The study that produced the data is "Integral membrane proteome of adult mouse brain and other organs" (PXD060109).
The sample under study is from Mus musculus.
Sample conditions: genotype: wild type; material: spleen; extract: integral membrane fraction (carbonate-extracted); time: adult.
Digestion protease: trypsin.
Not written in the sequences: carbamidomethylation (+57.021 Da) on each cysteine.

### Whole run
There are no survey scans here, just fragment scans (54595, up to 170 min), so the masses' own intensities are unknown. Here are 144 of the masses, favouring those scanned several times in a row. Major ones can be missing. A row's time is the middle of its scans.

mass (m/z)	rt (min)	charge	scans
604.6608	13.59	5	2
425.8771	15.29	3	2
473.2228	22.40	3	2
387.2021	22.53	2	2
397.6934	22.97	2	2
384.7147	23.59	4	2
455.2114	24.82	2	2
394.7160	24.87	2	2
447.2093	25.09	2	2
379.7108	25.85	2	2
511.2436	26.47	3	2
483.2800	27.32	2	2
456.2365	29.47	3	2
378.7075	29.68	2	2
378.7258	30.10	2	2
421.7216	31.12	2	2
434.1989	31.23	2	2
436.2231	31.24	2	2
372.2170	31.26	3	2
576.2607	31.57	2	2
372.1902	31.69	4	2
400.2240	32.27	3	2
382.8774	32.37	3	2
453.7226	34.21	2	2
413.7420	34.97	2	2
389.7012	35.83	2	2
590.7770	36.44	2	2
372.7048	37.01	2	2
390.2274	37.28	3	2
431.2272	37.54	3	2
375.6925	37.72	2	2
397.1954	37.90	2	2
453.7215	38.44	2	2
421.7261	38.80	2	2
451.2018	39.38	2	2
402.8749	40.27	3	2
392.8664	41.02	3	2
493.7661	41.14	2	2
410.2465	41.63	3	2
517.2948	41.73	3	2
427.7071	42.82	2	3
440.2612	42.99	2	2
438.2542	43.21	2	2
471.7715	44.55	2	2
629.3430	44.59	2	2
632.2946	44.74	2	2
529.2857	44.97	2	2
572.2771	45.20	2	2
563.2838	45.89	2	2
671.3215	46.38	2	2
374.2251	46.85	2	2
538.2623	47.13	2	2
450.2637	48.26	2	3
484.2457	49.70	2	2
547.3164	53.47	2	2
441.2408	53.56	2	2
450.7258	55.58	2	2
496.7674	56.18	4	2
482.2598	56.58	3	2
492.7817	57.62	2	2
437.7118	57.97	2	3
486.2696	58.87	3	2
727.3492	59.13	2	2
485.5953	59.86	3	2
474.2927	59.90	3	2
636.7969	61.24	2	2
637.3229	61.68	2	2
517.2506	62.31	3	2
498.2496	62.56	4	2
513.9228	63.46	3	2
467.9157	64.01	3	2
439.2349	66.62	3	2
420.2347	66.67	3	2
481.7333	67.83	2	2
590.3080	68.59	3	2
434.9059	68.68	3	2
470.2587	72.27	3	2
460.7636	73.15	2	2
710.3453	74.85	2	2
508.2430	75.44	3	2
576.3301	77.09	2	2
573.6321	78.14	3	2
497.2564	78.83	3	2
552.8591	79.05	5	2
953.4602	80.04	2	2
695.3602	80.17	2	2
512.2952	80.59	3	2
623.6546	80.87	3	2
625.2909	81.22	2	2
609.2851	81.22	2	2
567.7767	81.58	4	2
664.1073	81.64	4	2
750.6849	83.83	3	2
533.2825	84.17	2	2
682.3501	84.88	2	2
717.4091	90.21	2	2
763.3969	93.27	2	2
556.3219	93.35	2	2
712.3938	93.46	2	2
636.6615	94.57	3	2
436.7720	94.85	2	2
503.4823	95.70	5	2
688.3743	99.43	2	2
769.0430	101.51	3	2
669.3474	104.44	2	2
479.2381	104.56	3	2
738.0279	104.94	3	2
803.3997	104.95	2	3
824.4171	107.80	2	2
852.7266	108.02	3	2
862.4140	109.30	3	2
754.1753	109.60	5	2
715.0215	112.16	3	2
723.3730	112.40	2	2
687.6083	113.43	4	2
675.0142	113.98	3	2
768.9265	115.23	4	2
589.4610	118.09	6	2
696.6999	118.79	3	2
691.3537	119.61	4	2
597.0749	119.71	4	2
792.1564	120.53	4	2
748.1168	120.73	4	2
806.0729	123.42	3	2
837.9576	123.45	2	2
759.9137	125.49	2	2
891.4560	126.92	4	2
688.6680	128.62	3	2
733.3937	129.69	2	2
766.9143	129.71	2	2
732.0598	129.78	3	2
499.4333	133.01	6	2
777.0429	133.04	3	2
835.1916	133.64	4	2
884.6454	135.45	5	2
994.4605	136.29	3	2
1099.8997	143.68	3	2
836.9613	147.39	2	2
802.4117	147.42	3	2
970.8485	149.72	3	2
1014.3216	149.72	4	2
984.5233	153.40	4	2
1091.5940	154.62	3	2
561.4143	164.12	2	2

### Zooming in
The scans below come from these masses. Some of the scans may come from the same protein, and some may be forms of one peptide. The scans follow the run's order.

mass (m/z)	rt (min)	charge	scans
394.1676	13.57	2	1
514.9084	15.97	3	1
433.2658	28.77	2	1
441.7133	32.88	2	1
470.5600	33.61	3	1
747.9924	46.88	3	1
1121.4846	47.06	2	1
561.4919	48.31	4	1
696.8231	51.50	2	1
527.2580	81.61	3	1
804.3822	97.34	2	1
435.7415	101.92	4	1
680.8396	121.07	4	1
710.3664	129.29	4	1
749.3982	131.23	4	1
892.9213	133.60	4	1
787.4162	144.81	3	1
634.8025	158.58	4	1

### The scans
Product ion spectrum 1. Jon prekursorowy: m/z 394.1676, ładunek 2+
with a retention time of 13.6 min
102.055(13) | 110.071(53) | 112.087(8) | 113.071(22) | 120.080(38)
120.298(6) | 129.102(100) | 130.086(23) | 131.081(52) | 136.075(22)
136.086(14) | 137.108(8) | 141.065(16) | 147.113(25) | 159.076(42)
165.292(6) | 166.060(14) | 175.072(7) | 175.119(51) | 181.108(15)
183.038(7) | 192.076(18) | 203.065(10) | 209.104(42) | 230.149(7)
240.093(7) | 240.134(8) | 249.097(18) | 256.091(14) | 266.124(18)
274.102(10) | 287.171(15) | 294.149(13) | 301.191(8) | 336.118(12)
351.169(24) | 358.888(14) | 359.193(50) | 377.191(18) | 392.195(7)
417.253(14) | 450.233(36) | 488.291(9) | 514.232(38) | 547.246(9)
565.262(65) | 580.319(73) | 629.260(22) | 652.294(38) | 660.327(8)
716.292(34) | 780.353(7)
Proposed sequence: ASDYGM[Oxidation]K (99%)
Interpreted peaks: y1 147.113, y2 294.149, y3 351.169, y4 514.232, y5 629.260, y6 716.292, b2 159.076, b3 274.102, y1-H2O 129.102, y1-NH3 130.086, y2-CH4SO 230.149, y3-CH4SO 287.171, y4-CH4SO 450.233, y5-CH4SO 565.262, y6-CH4SO 652.294, b2-H2O 141.065, b3-H2O 256.091, a2 131.081, int(DYG) 336.118, imm. Y 136.075

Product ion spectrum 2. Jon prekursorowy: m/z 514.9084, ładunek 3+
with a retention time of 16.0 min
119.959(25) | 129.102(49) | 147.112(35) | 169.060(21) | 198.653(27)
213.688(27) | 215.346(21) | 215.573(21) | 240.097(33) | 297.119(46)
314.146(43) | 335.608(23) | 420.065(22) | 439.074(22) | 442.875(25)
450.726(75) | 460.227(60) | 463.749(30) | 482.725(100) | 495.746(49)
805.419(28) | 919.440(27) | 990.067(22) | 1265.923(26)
Proposed sequence: [Gln->pyro-Glu]-QGQQQAGGDGKTEQK (90%)
Interpreted peaks: y1 147.112, y9 919.440, y9++ 460.227, y10++ 495.746, b2 169.060, b3 297.119, y1-H2O 129.102, int(GQQ) 314.146

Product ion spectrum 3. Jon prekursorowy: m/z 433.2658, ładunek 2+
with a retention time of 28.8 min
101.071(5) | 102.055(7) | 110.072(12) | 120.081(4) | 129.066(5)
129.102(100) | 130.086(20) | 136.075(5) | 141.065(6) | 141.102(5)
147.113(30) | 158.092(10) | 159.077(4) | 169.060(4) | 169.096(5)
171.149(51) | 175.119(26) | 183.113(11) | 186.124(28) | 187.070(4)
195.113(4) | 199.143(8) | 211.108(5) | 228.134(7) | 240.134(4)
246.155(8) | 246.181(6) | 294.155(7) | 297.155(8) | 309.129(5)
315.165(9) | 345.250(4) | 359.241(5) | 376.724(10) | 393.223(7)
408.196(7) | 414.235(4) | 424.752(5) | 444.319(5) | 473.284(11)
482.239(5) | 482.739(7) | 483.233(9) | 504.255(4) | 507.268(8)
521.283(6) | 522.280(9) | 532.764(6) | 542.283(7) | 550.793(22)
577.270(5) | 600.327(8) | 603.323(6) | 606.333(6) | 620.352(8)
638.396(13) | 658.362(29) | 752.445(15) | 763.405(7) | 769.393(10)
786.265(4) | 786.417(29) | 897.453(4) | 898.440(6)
Proposed sequence: LNGHVVVK (99%)
Interpreted peaks: y1 147.113, y2 246.181, y3 345.250, y4 444.319, y6 638.396, y7 752.445, y7++ 376.724, b2 228.134, b5 521.283, b6 620.352, y1-H2O 129.102, y1-NH3 130.086, b2-NH3 211.108, b5-NH3 504.255, b6-NH3 603.323, parent-NH3++ 424.752, int(GHV) 294.155, int(NGH) 309.129, int(GHVV) 393.223, int(NGHV) 408.196, imm. H 110.072
Probably mixed in: VVGKEQGQNLAR, 3+, precursor 433.58. Ions: y1 175.119, b2 199.143, y2 246.155, y3 359.241, y4 473.284, y6 658.362, y7 786.417

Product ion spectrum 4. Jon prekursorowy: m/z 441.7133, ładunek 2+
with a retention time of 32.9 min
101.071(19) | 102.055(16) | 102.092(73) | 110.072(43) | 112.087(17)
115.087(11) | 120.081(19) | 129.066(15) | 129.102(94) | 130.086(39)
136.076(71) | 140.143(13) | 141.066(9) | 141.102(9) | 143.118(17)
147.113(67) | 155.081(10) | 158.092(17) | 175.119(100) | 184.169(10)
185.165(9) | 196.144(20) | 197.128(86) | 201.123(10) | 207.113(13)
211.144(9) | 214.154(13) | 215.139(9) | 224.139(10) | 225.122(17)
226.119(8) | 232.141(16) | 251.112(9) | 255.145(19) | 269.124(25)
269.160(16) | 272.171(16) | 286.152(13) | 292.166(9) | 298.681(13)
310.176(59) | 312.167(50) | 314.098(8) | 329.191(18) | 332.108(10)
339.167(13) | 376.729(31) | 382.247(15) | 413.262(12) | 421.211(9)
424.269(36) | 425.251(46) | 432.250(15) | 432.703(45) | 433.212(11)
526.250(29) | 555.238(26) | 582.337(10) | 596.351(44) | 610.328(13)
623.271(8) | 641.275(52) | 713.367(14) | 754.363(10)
Proposed sequence: QLDSEYK (99%)
Interpreted peaks: y1 147.113, y2 310.176, y4 526.250, y5 641.275, y6 754.363, y1-H2O 129.102, y1-NH3 130.086, y2-H2O 292.166, y3-H2O 421.211, y5-H2O 623.271, b2-H2O 224.139, b2-NH3 225.122, b3-H2O 339.167, b5-H2O 555.238, a1 101.071, a2 214.154, int(DSE-H2O) 314.098, int(DSE) 332.108, imm. E 102.055, imm. Y 136.076

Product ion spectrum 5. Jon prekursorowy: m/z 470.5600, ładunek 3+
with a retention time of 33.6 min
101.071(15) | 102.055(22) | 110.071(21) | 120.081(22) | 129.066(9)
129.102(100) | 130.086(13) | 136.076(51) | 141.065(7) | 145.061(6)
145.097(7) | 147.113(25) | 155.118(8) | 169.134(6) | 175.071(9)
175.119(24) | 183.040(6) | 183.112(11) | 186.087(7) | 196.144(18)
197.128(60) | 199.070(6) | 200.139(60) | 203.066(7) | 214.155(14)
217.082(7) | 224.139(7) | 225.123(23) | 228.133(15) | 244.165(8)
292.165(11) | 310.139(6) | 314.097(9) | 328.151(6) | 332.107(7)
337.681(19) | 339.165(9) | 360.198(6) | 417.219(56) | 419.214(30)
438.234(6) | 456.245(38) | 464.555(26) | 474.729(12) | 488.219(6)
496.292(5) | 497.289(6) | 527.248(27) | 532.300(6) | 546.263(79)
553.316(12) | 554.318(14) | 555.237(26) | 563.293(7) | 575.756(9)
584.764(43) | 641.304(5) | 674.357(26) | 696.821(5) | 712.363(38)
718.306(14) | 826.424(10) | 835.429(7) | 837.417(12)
Proposed sequence: QLDSEYKEGGQR (99%)
Interpreted peaks: y1 175.119, y3 360.198, y4 417.219, y5 546.263, y6 674.357, y6++ 337.681, y7 837.417, y7++ 419.214, y9++ 527.248, y10++ 584.764, y11++ 641.304, y8-H2O++ 474.729, y10-H2O++ 575.756, b2-H2O 224.139, b2-NH3 225.123, b3-H2O 339.165, b5-H2O 555.237, b6-H2O 718.306, b8-H2O++ 488.219, a1 101.071, a2 214.155, parent-H2O+++ 464.555, int(DS-CO) 175.071, int(GQ) 186.087, int(SE-H2O) 199.070, int(DS) 203.066, int(SE) 217.082, int(YK) 292.165, int(DSE-H2O) 314.097, int(DSE) 332.107, imm. E 102.055, imm. Y 136.076

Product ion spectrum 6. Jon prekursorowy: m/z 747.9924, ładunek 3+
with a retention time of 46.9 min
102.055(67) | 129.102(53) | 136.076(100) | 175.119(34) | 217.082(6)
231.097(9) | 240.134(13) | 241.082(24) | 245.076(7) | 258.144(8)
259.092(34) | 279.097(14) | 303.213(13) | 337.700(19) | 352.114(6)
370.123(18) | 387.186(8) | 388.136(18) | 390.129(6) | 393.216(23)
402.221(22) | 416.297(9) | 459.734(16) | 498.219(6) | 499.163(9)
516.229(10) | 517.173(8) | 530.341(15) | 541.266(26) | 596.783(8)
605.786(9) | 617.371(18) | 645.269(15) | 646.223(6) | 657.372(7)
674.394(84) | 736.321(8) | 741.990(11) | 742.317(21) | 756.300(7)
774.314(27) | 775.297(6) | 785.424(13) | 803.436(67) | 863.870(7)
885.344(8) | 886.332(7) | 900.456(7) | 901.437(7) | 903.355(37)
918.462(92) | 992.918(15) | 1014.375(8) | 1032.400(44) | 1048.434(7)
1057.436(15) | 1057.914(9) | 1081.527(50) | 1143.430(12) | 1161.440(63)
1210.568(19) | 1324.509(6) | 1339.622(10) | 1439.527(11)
Proposed sequence: KEEEEEEEEYDEGSNLKR (99%)
Interpreted peaks: y1 175.119, y2 303.213, y3 416.297, y4 530.341, y5 617.371, y6 674.394, y6++ 337.700, y7 803.436, y7++ 402.221, y8 918.462, y8++ 459.734, y9 1081.527, y9++ 541.266, y10 1210.568, y10++ 605.786, y14++ 863.870, y16++ 992.918, y17++ 1057.436, b2 258.144, b3 387.186, b4 516.229, b5 645.269, b6 774.314, b7 903.355, b8 1032.400, b9 1161.440, b10 1324.509, b11 1439.527, y6-NH3 657.372, y7-H2O 785.424, y7-H2O++ 393.216, y8-H2O 900.456, y8-NH3 901.437, y10-H2O++ 596.783, y17-H2O++ 1048.434, b2-H2O 240.134, b4-H2O 498.219, b6-H2O 756.300, b7-H2O 885.344, b7-NH3 886.332, b9-H2O 1143.430, parent-H2O+++ 741.990, parent-NH3+++ 742.317, int(DE-CO) 217.082, int(EE-CO) 231.097, int(EE-H2O) 241.082, int(DE) 245.076, int(EE) 259.092, int(YD) 279.097, int(EEE-H2O) 370.123, int(EEE) 388.136, int(EEEE) 517.173, imm. E 102.055, imm. Y 136.076

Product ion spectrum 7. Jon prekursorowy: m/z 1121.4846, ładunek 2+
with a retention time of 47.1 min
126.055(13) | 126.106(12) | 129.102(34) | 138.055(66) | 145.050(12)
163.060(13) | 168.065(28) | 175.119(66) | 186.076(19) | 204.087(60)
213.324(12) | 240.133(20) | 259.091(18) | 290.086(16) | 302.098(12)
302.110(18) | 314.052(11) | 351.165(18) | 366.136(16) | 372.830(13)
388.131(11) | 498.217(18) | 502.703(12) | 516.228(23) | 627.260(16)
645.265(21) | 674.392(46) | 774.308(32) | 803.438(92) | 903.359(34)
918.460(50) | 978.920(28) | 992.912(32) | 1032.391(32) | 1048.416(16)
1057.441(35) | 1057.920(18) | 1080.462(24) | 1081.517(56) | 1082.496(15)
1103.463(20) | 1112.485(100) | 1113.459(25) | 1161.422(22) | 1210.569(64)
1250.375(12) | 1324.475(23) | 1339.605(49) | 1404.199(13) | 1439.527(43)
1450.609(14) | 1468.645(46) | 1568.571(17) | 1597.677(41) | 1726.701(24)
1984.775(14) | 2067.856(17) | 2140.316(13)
Same neutral mass as scan 6, in a different charge state and at about the same time. Recurring here: scan 6's y1, y6, y7, y8, y9, y10, y16++ and y17++.
Proposed sequence: KEEEEEEEEYDEGSNLKR (99%)
Interpreted peaks: y1 175.119, y6 674.392, y7 803.438, y8 918.460, y9 1081.517, y10 1210.569, y11 1339.605, y12 1468.645, y13 1597.677, y16++ 992.912, y17++ 1057.441, b4 516.228, b5 645.265, b6 774.308, b7 903.359, b8 1032.391, b9 1161.422, b11 1439.527, b12 1568.571, b17 2067.856, y17-H2O++ 1048.416, b2-H2O 240.133, b4-H2O 498.217, b5-H2O 627.260, parent-H2O++ 1112.485, int(EE) 259.091, int(DEG) 302.098, int(EEE) 388.131

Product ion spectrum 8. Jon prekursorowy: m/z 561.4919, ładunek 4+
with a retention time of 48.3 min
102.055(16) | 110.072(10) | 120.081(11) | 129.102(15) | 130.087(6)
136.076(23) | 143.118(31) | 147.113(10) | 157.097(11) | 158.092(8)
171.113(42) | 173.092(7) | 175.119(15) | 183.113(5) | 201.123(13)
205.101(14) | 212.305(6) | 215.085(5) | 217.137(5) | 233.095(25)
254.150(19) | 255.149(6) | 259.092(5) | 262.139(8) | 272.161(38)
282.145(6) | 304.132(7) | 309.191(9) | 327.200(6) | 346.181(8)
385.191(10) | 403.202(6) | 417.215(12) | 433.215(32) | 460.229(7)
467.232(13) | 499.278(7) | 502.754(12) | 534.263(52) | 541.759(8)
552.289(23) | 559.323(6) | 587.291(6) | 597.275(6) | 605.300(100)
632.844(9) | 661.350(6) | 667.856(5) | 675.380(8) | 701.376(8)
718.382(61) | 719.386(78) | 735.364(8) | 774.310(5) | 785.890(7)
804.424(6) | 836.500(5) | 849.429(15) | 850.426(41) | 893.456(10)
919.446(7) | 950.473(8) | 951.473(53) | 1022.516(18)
Relative to scan 6, the neutral mass is about 0.98 Da heavier. Shared peaks include that scan's b6 and y1. Shifted by that mass, divided by the ion's charge: that scan's y6 to 675.380, y7 to 804.424, y8 to 919.446, y8++ to 460.229, y9++ to 541.759.
Proposed sequence: KEEEEEEEEYDEGSN[Deamidated]LKR (75%)
Interpreted peaks: y1 175.119, y6 675.380, y7 804.424, y8 919.446, y8++ 460.229, y9++ 541.759, b6 774.310, y1-NH3 158.092, y10-H2O++ 597.275, imm. E 102.055, imm. Y 136.076

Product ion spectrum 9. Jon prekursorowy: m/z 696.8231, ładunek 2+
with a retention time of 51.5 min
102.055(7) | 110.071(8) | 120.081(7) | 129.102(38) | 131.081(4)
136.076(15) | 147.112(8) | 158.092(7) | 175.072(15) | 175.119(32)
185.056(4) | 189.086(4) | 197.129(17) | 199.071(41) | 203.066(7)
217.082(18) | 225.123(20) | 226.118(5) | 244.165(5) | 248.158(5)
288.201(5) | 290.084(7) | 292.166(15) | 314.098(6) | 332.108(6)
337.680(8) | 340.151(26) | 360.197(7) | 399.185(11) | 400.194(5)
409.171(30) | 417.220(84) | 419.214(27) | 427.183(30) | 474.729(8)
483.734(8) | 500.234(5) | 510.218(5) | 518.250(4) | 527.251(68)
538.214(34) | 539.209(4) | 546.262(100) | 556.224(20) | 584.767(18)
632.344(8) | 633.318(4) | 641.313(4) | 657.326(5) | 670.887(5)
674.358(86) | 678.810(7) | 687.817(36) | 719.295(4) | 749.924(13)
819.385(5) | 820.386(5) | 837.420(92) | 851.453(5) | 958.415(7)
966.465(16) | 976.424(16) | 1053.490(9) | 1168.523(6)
Against scan 5, this peptide measures about 17.03 Da lighter. Shared peaks include scan 5's y4, y5, y6, y6++, y7, y7++, y9++ and y10++.
Proposed sequence: [Gln->pyro-Glu]-QLDSEYKEGGQR (99%)
Interpreted peaks: y1 175.119, y3 360.197, y4 417.220, y5 546.262, y6 674.358, y6++ 337.680, y7 837.420, y7++ 419.214, y8 966.465, y8++ 483.734, y9 1053.490, y9++ 527.251, y10 1168.523, y10++ 584.767, b2 225.123, b3 340.151, b4 427.183, b5 556.224, b6 719.295, b8 976.424, y1-NH3 158.092, y4-NH3 400.194, y6-NH3 657.326, y8-H2O++ 474.729, y9-H2O++ 518.250, b4-H2O 409.171, b5-H2O 538.214, b8-H2O 958.415, a2 197.129, a4 399.185, parent-H2O++ 687.817, int(DS-CO) 175.072, int(DS-H2O) 185.056, int(SE-CO) 189.086, int(SE-H2O) 199.071, int(DS) 203.066, int(SE) 217.082, int(YK) 292.166, int(DSE-H2O) 314.098, int(DSE) 332.108, imm. E 102.055, imm. Y 136.076

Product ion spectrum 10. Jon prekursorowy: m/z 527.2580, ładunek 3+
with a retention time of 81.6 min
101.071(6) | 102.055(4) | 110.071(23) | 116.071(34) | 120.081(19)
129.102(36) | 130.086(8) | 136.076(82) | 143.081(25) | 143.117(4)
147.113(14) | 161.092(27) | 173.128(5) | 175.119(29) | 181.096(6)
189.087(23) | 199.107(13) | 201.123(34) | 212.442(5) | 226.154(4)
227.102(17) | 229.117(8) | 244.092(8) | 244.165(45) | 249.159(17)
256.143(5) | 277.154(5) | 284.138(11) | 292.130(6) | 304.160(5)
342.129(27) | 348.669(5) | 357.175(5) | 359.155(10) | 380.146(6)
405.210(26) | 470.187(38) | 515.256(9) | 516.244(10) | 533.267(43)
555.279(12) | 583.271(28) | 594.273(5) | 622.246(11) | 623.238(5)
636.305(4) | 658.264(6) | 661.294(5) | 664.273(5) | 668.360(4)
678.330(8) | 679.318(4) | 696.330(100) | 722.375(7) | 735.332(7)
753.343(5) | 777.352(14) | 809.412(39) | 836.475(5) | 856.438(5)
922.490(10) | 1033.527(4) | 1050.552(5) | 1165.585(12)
Proposed sequence: STPEDQILYQTER (99%)
Interpreted peaks: y1 175.119, y2 304.160, y3 405.210, y4 533.267, y5 696.330, y5++ 348.669, y6 809.412, y7 922.490, y8 1050.552, y9 1165.585, b2 189.087, b6 658.264, y4-H2O 515.256, y4-NH3 516.244, y5-H2O 678.330, y8-NH3 1033.527, b7-H2O 753.343, a2 161.092, int(TP-H2O) 181.096, int(TP) 199.107, int(PE) 227.102, int(DQ) 244.092, int(LY-CO) 249.159, int(LY) 277.154, int(YQ) 292.130, int(PED) 342.129, int(DQI) 357.175, int(QTE) 359.155, int(PEDQ) 470.187, int(PEDQI) 583.271, imm. Q 101.071, imm. E 102.055, imm. Y 136.076

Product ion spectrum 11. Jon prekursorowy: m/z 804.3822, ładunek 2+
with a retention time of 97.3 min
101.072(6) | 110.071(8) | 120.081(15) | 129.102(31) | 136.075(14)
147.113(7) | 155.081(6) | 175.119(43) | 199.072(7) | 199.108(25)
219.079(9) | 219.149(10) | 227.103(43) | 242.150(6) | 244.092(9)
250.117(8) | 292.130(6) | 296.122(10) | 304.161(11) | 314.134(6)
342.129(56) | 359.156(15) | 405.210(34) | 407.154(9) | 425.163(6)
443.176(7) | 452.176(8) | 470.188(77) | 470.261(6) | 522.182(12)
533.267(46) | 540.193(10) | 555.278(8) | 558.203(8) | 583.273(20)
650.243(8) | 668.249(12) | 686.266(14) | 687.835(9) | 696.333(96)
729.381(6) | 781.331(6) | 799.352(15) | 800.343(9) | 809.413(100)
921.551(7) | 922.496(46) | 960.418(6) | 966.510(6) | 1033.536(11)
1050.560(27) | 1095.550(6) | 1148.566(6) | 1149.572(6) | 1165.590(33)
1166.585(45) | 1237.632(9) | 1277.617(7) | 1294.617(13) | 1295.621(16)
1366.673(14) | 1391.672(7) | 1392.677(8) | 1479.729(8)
Compared with scan 10, the neutral mass is about 28.00 Da heavier. The peaks in common include scan 10's y2, y3, y4, y5, y6, y7, y8 and y9. Shifted by that mass: that scan's b6 to 686.266.
Proposed sequence: [Formyl]-STPEDQILYQTER (65%); alternatively S[Formyl]TPEDQILYQTER (15%); alternatively ST[Formyl]PEDQILYQTER (10%)
Interpreted peaks (best match): y1 175.119, y2 304.161, y3 405.210, y4 533.267, y5 696.333, y6 809.413, y7 922.496, y8 1050.560, y9 1165.590, y10 1294.617, y11 1391.672, b3 314.134, b4 443.176, b5 558.203, b6 686.266, b7 799.352, y8-NH3 1033.536, y9-NH3 1148.566, y10-NH3 1277.617, y11-NH3++ 687.835, b2-H2O 199.072, b3-H2O 296.122, b4-H2O 425.163, b5-H2O 540.193, b6-H2O 668.249, b7-H2O 781.331, int(TP) 199.108, int(PE) 227.103, int(QI) 242.150, int(DQ) 244.092, int(YQ) 292.130, int(PED) 342.129, int(QTE) 359.156, int(PEDQ) 470.188, int(DQIL) 470.261, int(PEDQI) 583.273, imm. Q 101.072, imm. Y 136.075, y9-NH3 13C 1149.572, y9 13C 1166.585, y10 13C 1295.621, y11 13C 1392.677

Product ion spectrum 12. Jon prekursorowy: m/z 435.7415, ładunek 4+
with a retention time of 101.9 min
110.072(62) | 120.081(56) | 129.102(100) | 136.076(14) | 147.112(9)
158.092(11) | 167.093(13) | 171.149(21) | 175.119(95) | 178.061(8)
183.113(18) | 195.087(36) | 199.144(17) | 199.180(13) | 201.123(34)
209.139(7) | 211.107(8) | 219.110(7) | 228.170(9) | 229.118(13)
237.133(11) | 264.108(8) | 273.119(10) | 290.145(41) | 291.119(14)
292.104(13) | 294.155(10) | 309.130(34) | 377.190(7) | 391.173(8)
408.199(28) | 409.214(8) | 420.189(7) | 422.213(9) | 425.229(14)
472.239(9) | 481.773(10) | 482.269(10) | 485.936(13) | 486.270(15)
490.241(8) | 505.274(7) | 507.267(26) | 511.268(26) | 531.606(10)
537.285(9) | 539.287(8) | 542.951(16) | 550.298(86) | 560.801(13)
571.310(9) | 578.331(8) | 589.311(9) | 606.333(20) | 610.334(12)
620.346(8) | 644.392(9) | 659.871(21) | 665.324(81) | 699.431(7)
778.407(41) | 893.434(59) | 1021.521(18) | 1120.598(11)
Compared with scan 3, the neutral mass is about 874.42 Da heavier. Shared peaks include scan 3's b6. Moved by the same mass: scan 3's y1 to 1021.521 (y8 here), y2 to 1120.598 (y9 here).
Proposed sequence: LNGHVVVKDLDIFDR (99%)
Interpreted peaks: y1 175.119, y2 290.145, y3++ 219.110, y4 550.298, y5 665.324, y6 778.407, y7 893.434, y8 1021.521, y8++ 511.268, y9 1120.598, y9++ 560.801, y10++ 610.334, y11++ 659.871, y12+++ 485.936, b4 422.213, b6 620.346, b9++ 481.773, y1-NH3 158.092, y2-NH3 273.119, y3-NH3 420.189, b2-NH3 211.107, int(GH-CO) 167.093, int(VV-CO) 171.149, int(GH) 195.087, int(VV) 199.144, int(DL-CO) 201.123, int(HV-CO) 209.139, int(VK) 228.170, int(DL) 229.118, int(HV) 237.133, int(GHV) 294.155, int(NGH) 309.130, int(NGHV) 408.199, int(KDLD) 472.239, imm. H 110.072, imm. F 120.081, y12+++ 13C 486.270

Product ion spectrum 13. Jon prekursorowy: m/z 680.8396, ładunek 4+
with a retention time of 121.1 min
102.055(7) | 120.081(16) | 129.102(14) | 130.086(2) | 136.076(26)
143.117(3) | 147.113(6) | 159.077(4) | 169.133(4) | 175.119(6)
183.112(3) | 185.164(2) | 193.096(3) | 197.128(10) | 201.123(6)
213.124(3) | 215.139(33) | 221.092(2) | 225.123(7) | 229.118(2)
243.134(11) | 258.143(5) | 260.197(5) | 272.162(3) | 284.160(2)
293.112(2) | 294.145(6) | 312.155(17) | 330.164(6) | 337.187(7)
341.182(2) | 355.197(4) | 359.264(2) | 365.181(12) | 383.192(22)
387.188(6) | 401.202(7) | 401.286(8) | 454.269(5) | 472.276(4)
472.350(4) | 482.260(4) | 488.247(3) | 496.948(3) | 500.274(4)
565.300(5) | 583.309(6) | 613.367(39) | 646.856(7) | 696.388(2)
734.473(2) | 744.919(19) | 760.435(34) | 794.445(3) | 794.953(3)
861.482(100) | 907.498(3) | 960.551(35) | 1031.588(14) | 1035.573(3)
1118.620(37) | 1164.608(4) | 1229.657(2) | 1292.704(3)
Proposed sequence: YNEETFGYEVPVKEEGDYVLVLK (98%)
Interpreted peaks: y1 147.113, y2 260.197, y3 359.264, y4 472.350, y6 734.473, y9 1035.573, y10 1164.608, y11 1292.704, y11++ 646.856, y12++ 696.388, y13++ 744.919, y13+++ 496.948, y14++ 794.445, y1-H2O 129.102, y1-NH3 130.086, imm. E 102.055, imm. F 120.081, imm. Y 136.076, y14++ 13C 794.953
Probably mixed in: ELSAVTFPDIIR, 2+, precursor 680.88. Ions: y1 175.119, b2 243.134, b3 330.164, b4 401.202, y3 401.286, b5 500.274, y5 613.367, y6 760.435, y7 861.482, y8 960.551, y9 1031.588, y10 1118.620

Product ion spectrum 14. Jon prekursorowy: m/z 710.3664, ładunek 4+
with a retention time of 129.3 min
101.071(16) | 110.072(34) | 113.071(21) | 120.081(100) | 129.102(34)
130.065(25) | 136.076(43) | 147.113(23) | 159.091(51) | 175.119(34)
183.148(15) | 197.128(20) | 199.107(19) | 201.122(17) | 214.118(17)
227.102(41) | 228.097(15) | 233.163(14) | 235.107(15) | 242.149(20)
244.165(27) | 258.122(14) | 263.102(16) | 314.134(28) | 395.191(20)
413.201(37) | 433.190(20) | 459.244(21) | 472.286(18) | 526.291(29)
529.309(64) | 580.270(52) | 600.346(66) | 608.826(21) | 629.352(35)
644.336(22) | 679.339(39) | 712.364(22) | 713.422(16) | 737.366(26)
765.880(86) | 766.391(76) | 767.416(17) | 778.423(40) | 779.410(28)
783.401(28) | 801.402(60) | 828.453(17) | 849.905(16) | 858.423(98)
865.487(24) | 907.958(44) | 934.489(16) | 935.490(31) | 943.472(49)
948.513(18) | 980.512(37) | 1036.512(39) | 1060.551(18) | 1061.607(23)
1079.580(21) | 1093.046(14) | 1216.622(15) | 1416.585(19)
Proposed sequence: AGLPESVIWAVNAGGEAHVDVHGIHFR (99%)
Interpreted peaks: y1 175.119, y3 459.244, y5 629.352, y7 865.487, y8 980.512, y9 1079.580, y10 1216.622, y10++ 608.826, y11++ 644.336, y13++ 737.366, y14++ 765.880, y15++ 801.402, y16++ 858.423, y17++ 907.958, y18++ 943.472, y19++ 1036.512, y20++ 1093.046, b3 242.149, b8 767.416, y16-NH3++ 849.905, b9-H2O 935.490, a2 101.071, int(PE-CO) 199.107, int(VN) 214.118, int(PE) 227.102, int(WA) 258.122, int(PES) 314.134, int(PESV) 413.201, int(PESVIW) 712.364, imm. H 110.072, imm. F 120.081, imm. W 159.091

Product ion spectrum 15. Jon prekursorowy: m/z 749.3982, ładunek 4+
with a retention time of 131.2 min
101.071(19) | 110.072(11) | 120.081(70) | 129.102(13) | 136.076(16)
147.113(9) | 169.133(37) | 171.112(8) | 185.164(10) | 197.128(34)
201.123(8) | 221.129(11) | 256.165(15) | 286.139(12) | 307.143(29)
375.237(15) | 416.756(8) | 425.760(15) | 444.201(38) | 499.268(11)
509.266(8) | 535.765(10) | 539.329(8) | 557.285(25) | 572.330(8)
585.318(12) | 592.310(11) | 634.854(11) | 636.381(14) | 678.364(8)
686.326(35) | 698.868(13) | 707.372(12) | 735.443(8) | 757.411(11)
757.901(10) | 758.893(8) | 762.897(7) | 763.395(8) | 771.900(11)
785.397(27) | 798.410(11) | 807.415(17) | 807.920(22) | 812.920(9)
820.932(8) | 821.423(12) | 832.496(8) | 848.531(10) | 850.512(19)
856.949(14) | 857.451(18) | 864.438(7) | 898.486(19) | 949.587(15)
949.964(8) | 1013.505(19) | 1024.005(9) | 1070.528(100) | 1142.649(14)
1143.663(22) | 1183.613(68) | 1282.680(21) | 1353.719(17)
Proposed sequence: VPVSRPVLTFGDSGTQAVLGDLVELHCK (99%)
Interpreted peaks: y1 147.113, y2 307.143, y3 444.201, y4 557.285, y5 686.326, y6 785.397, y7 898.486, y8 1013.505, y9 1070.528, y9++ 535.765, y10 1183.613, y10++ 592.310, y11 1282.680, y12 1353.719, y18++ 949.964, b2 197.128, b5 539.329, b6 636.381, b7 735.443, b8 848.531, b9 949.587, b12++ 634.854, b13++ 678.364, b15++ 757.411, b16++ 821.423, b17++ 856.949, y1-H2O 129.102, b16-NH3++ 812.920, a2 169.133, int(AV) 171.112, int(LGD) 286.139, imm. Q 101.071, imm. H 110.072, imm. F 120.081, b17++ 13C 857.451

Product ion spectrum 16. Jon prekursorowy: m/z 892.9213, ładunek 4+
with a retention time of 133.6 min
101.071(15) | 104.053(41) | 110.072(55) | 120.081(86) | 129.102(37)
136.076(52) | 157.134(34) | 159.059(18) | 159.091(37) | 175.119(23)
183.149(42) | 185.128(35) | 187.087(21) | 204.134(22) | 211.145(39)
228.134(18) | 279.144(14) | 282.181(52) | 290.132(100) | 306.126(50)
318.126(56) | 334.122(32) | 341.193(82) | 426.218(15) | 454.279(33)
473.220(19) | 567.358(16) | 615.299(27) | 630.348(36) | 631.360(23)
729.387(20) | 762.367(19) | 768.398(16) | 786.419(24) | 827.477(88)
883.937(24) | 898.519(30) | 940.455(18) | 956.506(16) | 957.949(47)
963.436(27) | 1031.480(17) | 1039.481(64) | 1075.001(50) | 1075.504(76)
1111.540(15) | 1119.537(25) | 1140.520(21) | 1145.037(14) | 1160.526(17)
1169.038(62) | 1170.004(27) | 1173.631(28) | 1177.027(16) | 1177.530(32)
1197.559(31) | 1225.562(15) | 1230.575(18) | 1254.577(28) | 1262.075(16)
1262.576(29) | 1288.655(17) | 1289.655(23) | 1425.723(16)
Proposed sequence: M[Oxidation]WPLAFGSGVGLGMAYSNCQHDFQAPYLLHGK (99%)
Interpreted peaks: y2 204.134, y3 341.193, y4 454.279, y5 567.358, y7 827.477, y8 898.519, y10 1173.631, y11 1288.655, y12 1425.723, y16++ 957.949, y17++ 1039.481, y18++ 1075.001, y19++ 1140.520, y20++ 1169.038, y21++ 1225.562, b2 334.122, b5 615.299, b6 762.367, b9 963.436, b11 1119.537, b13 1289.655, y1-H2O 129.102, y13-H2O++ 768.398, y20-NH3++ 1160.526, a2 306.126, int(LA-CO) 157.134, int(PL-CO) 183.149, int(LA) 185.128, int(PL) 211.145, int(GLG) 228.134, int(PLA) 282.181, imm. Q 101.071, imm. M 104.053, imm. H 110.072, imm. F 120.081, imm. Y 136.076, imm. W 159.091, y18++ 13C 1075.504

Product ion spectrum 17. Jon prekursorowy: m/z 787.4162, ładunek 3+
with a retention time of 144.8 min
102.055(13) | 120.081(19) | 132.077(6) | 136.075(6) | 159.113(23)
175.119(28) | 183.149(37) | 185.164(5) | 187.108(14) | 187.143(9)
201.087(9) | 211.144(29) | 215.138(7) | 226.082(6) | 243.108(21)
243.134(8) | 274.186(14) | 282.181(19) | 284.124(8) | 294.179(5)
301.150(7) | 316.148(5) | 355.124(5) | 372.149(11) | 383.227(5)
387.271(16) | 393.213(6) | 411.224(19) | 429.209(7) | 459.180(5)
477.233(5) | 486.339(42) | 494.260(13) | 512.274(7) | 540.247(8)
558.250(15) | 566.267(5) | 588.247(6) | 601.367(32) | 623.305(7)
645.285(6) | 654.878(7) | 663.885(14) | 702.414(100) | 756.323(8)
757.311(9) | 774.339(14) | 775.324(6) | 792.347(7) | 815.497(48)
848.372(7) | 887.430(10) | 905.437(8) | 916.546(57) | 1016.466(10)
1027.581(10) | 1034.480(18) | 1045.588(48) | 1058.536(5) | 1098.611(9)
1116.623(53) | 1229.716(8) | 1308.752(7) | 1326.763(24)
Proposed sequence: SVNQESFIEPLAETITDVLVR (99%)
Interpreted peaks: y1 175.119, y2 274.186, y3 387.271, y4 486.339, y5 601.367, y6 702.414, y7 815.497, y8 916.546, y9 1045.588, y10 1116.623, y11 1229.716, y12 1326.763, y12++ 663.885, b2 187.108, b3 301.150, b4 429.209, b5 558.250, b6 645.285, b7 792.347, b8 905.437, b9 1034.480, y9-H2O 1027.581, y10-H2O 1098.611, y12-H2O 1308.752, y12-H2O++ 654.878, b3-NH3 284.124, b7-H2O 774.339, b7-NH3 775.324, b8-H2O 887.430, b9-H2O 1016.466, a2 159.113, int(PL-CO) 183.149, int(TI-CO) 187.143, int(AE) 201.087, int(PL) 211.144, int(TI) 215.138, int(NQ) 243.108, int(IE) 243.134, int(PLA) 282.181, int(TDV) 316.148, int(NQE) 372.149, int(EPLA) 411.224, int(NQES) 459.180, int(ESFI) 477.233, int(PLAET) 512.274, imm. E 102.055, imm. F 120.081

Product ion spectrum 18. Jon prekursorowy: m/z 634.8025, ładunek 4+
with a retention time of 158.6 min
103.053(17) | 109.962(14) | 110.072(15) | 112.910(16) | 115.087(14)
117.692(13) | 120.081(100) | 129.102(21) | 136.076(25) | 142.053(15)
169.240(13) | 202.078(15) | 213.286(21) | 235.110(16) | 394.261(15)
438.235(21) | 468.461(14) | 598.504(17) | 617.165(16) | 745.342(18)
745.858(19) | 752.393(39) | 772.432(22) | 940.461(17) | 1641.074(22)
Proposed sequence: unknown

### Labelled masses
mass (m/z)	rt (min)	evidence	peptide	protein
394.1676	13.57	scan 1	ASDYGM[Oxidation]K	Mlec
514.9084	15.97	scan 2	[Gln->pyro-Glu]-QGQQQAGGDGKTEQK	Hnrnpu
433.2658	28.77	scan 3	LNGHVVVK	Mlec
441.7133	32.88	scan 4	QLDSEYK	Tmem19
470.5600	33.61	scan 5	QLDSEYKEGGQR	Tmem19
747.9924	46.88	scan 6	KEEEEEEEEYDEGSNLKR	Mlec
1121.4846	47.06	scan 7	KEEEEEEEEYDEGSNLKR	Mlec
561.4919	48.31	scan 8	KEEEEEEEEYDEGSN[Deamidated]LKR (uncertain)	Mlec, if the peptide is right
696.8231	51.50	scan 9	[Gln->pyro-Glu]-QLDSEYKEGGQR	Tmem19
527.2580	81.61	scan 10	STPEDQILYQTER	Mlec
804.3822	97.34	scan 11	[Formyl]-STPEDQILYQTER (site uncertain)	Mlec
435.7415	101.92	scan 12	LNGHVVVKDLDIFDR	Mlec
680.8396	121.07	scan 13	YNEETFGYEVPVKEEGDYVLVLK	Mlec
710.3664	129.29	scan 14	AGLPESVIWAVNAGGEAHVDVHGIHFR	Mlec
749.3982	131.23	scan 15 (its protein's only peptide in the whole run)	VPVSRPVLTFGDSGTQAVLGDLVELHCK	Fcrl1 (rests on one peptide)
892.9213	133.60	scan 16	M[Oxidation]WPLAFGSGVGLGMAYSNCQHDFQAPYLLHGK	Micos10
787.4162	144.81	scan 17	SVNQESFIEPLAETITDVLVR	Mcl1
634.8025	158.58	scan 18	not assigned	-

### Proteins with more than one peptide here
- Scans 1, 3, 6, 7, 10, 11, 12, 13 and 14: 7 peptides of Malectin (Mlec, Q6ZQI3). These scans cover residues 41-67, 78-84, 90-125, 143-157 and 229-246 of its 291 residues. Scan 8 may belong here too.
- Scans 4, 5 and 9: 2 peptides of Transmembrane protein 19 (Tmem19, Q91W52). These scans cover residues 120-131 of its 336 residues.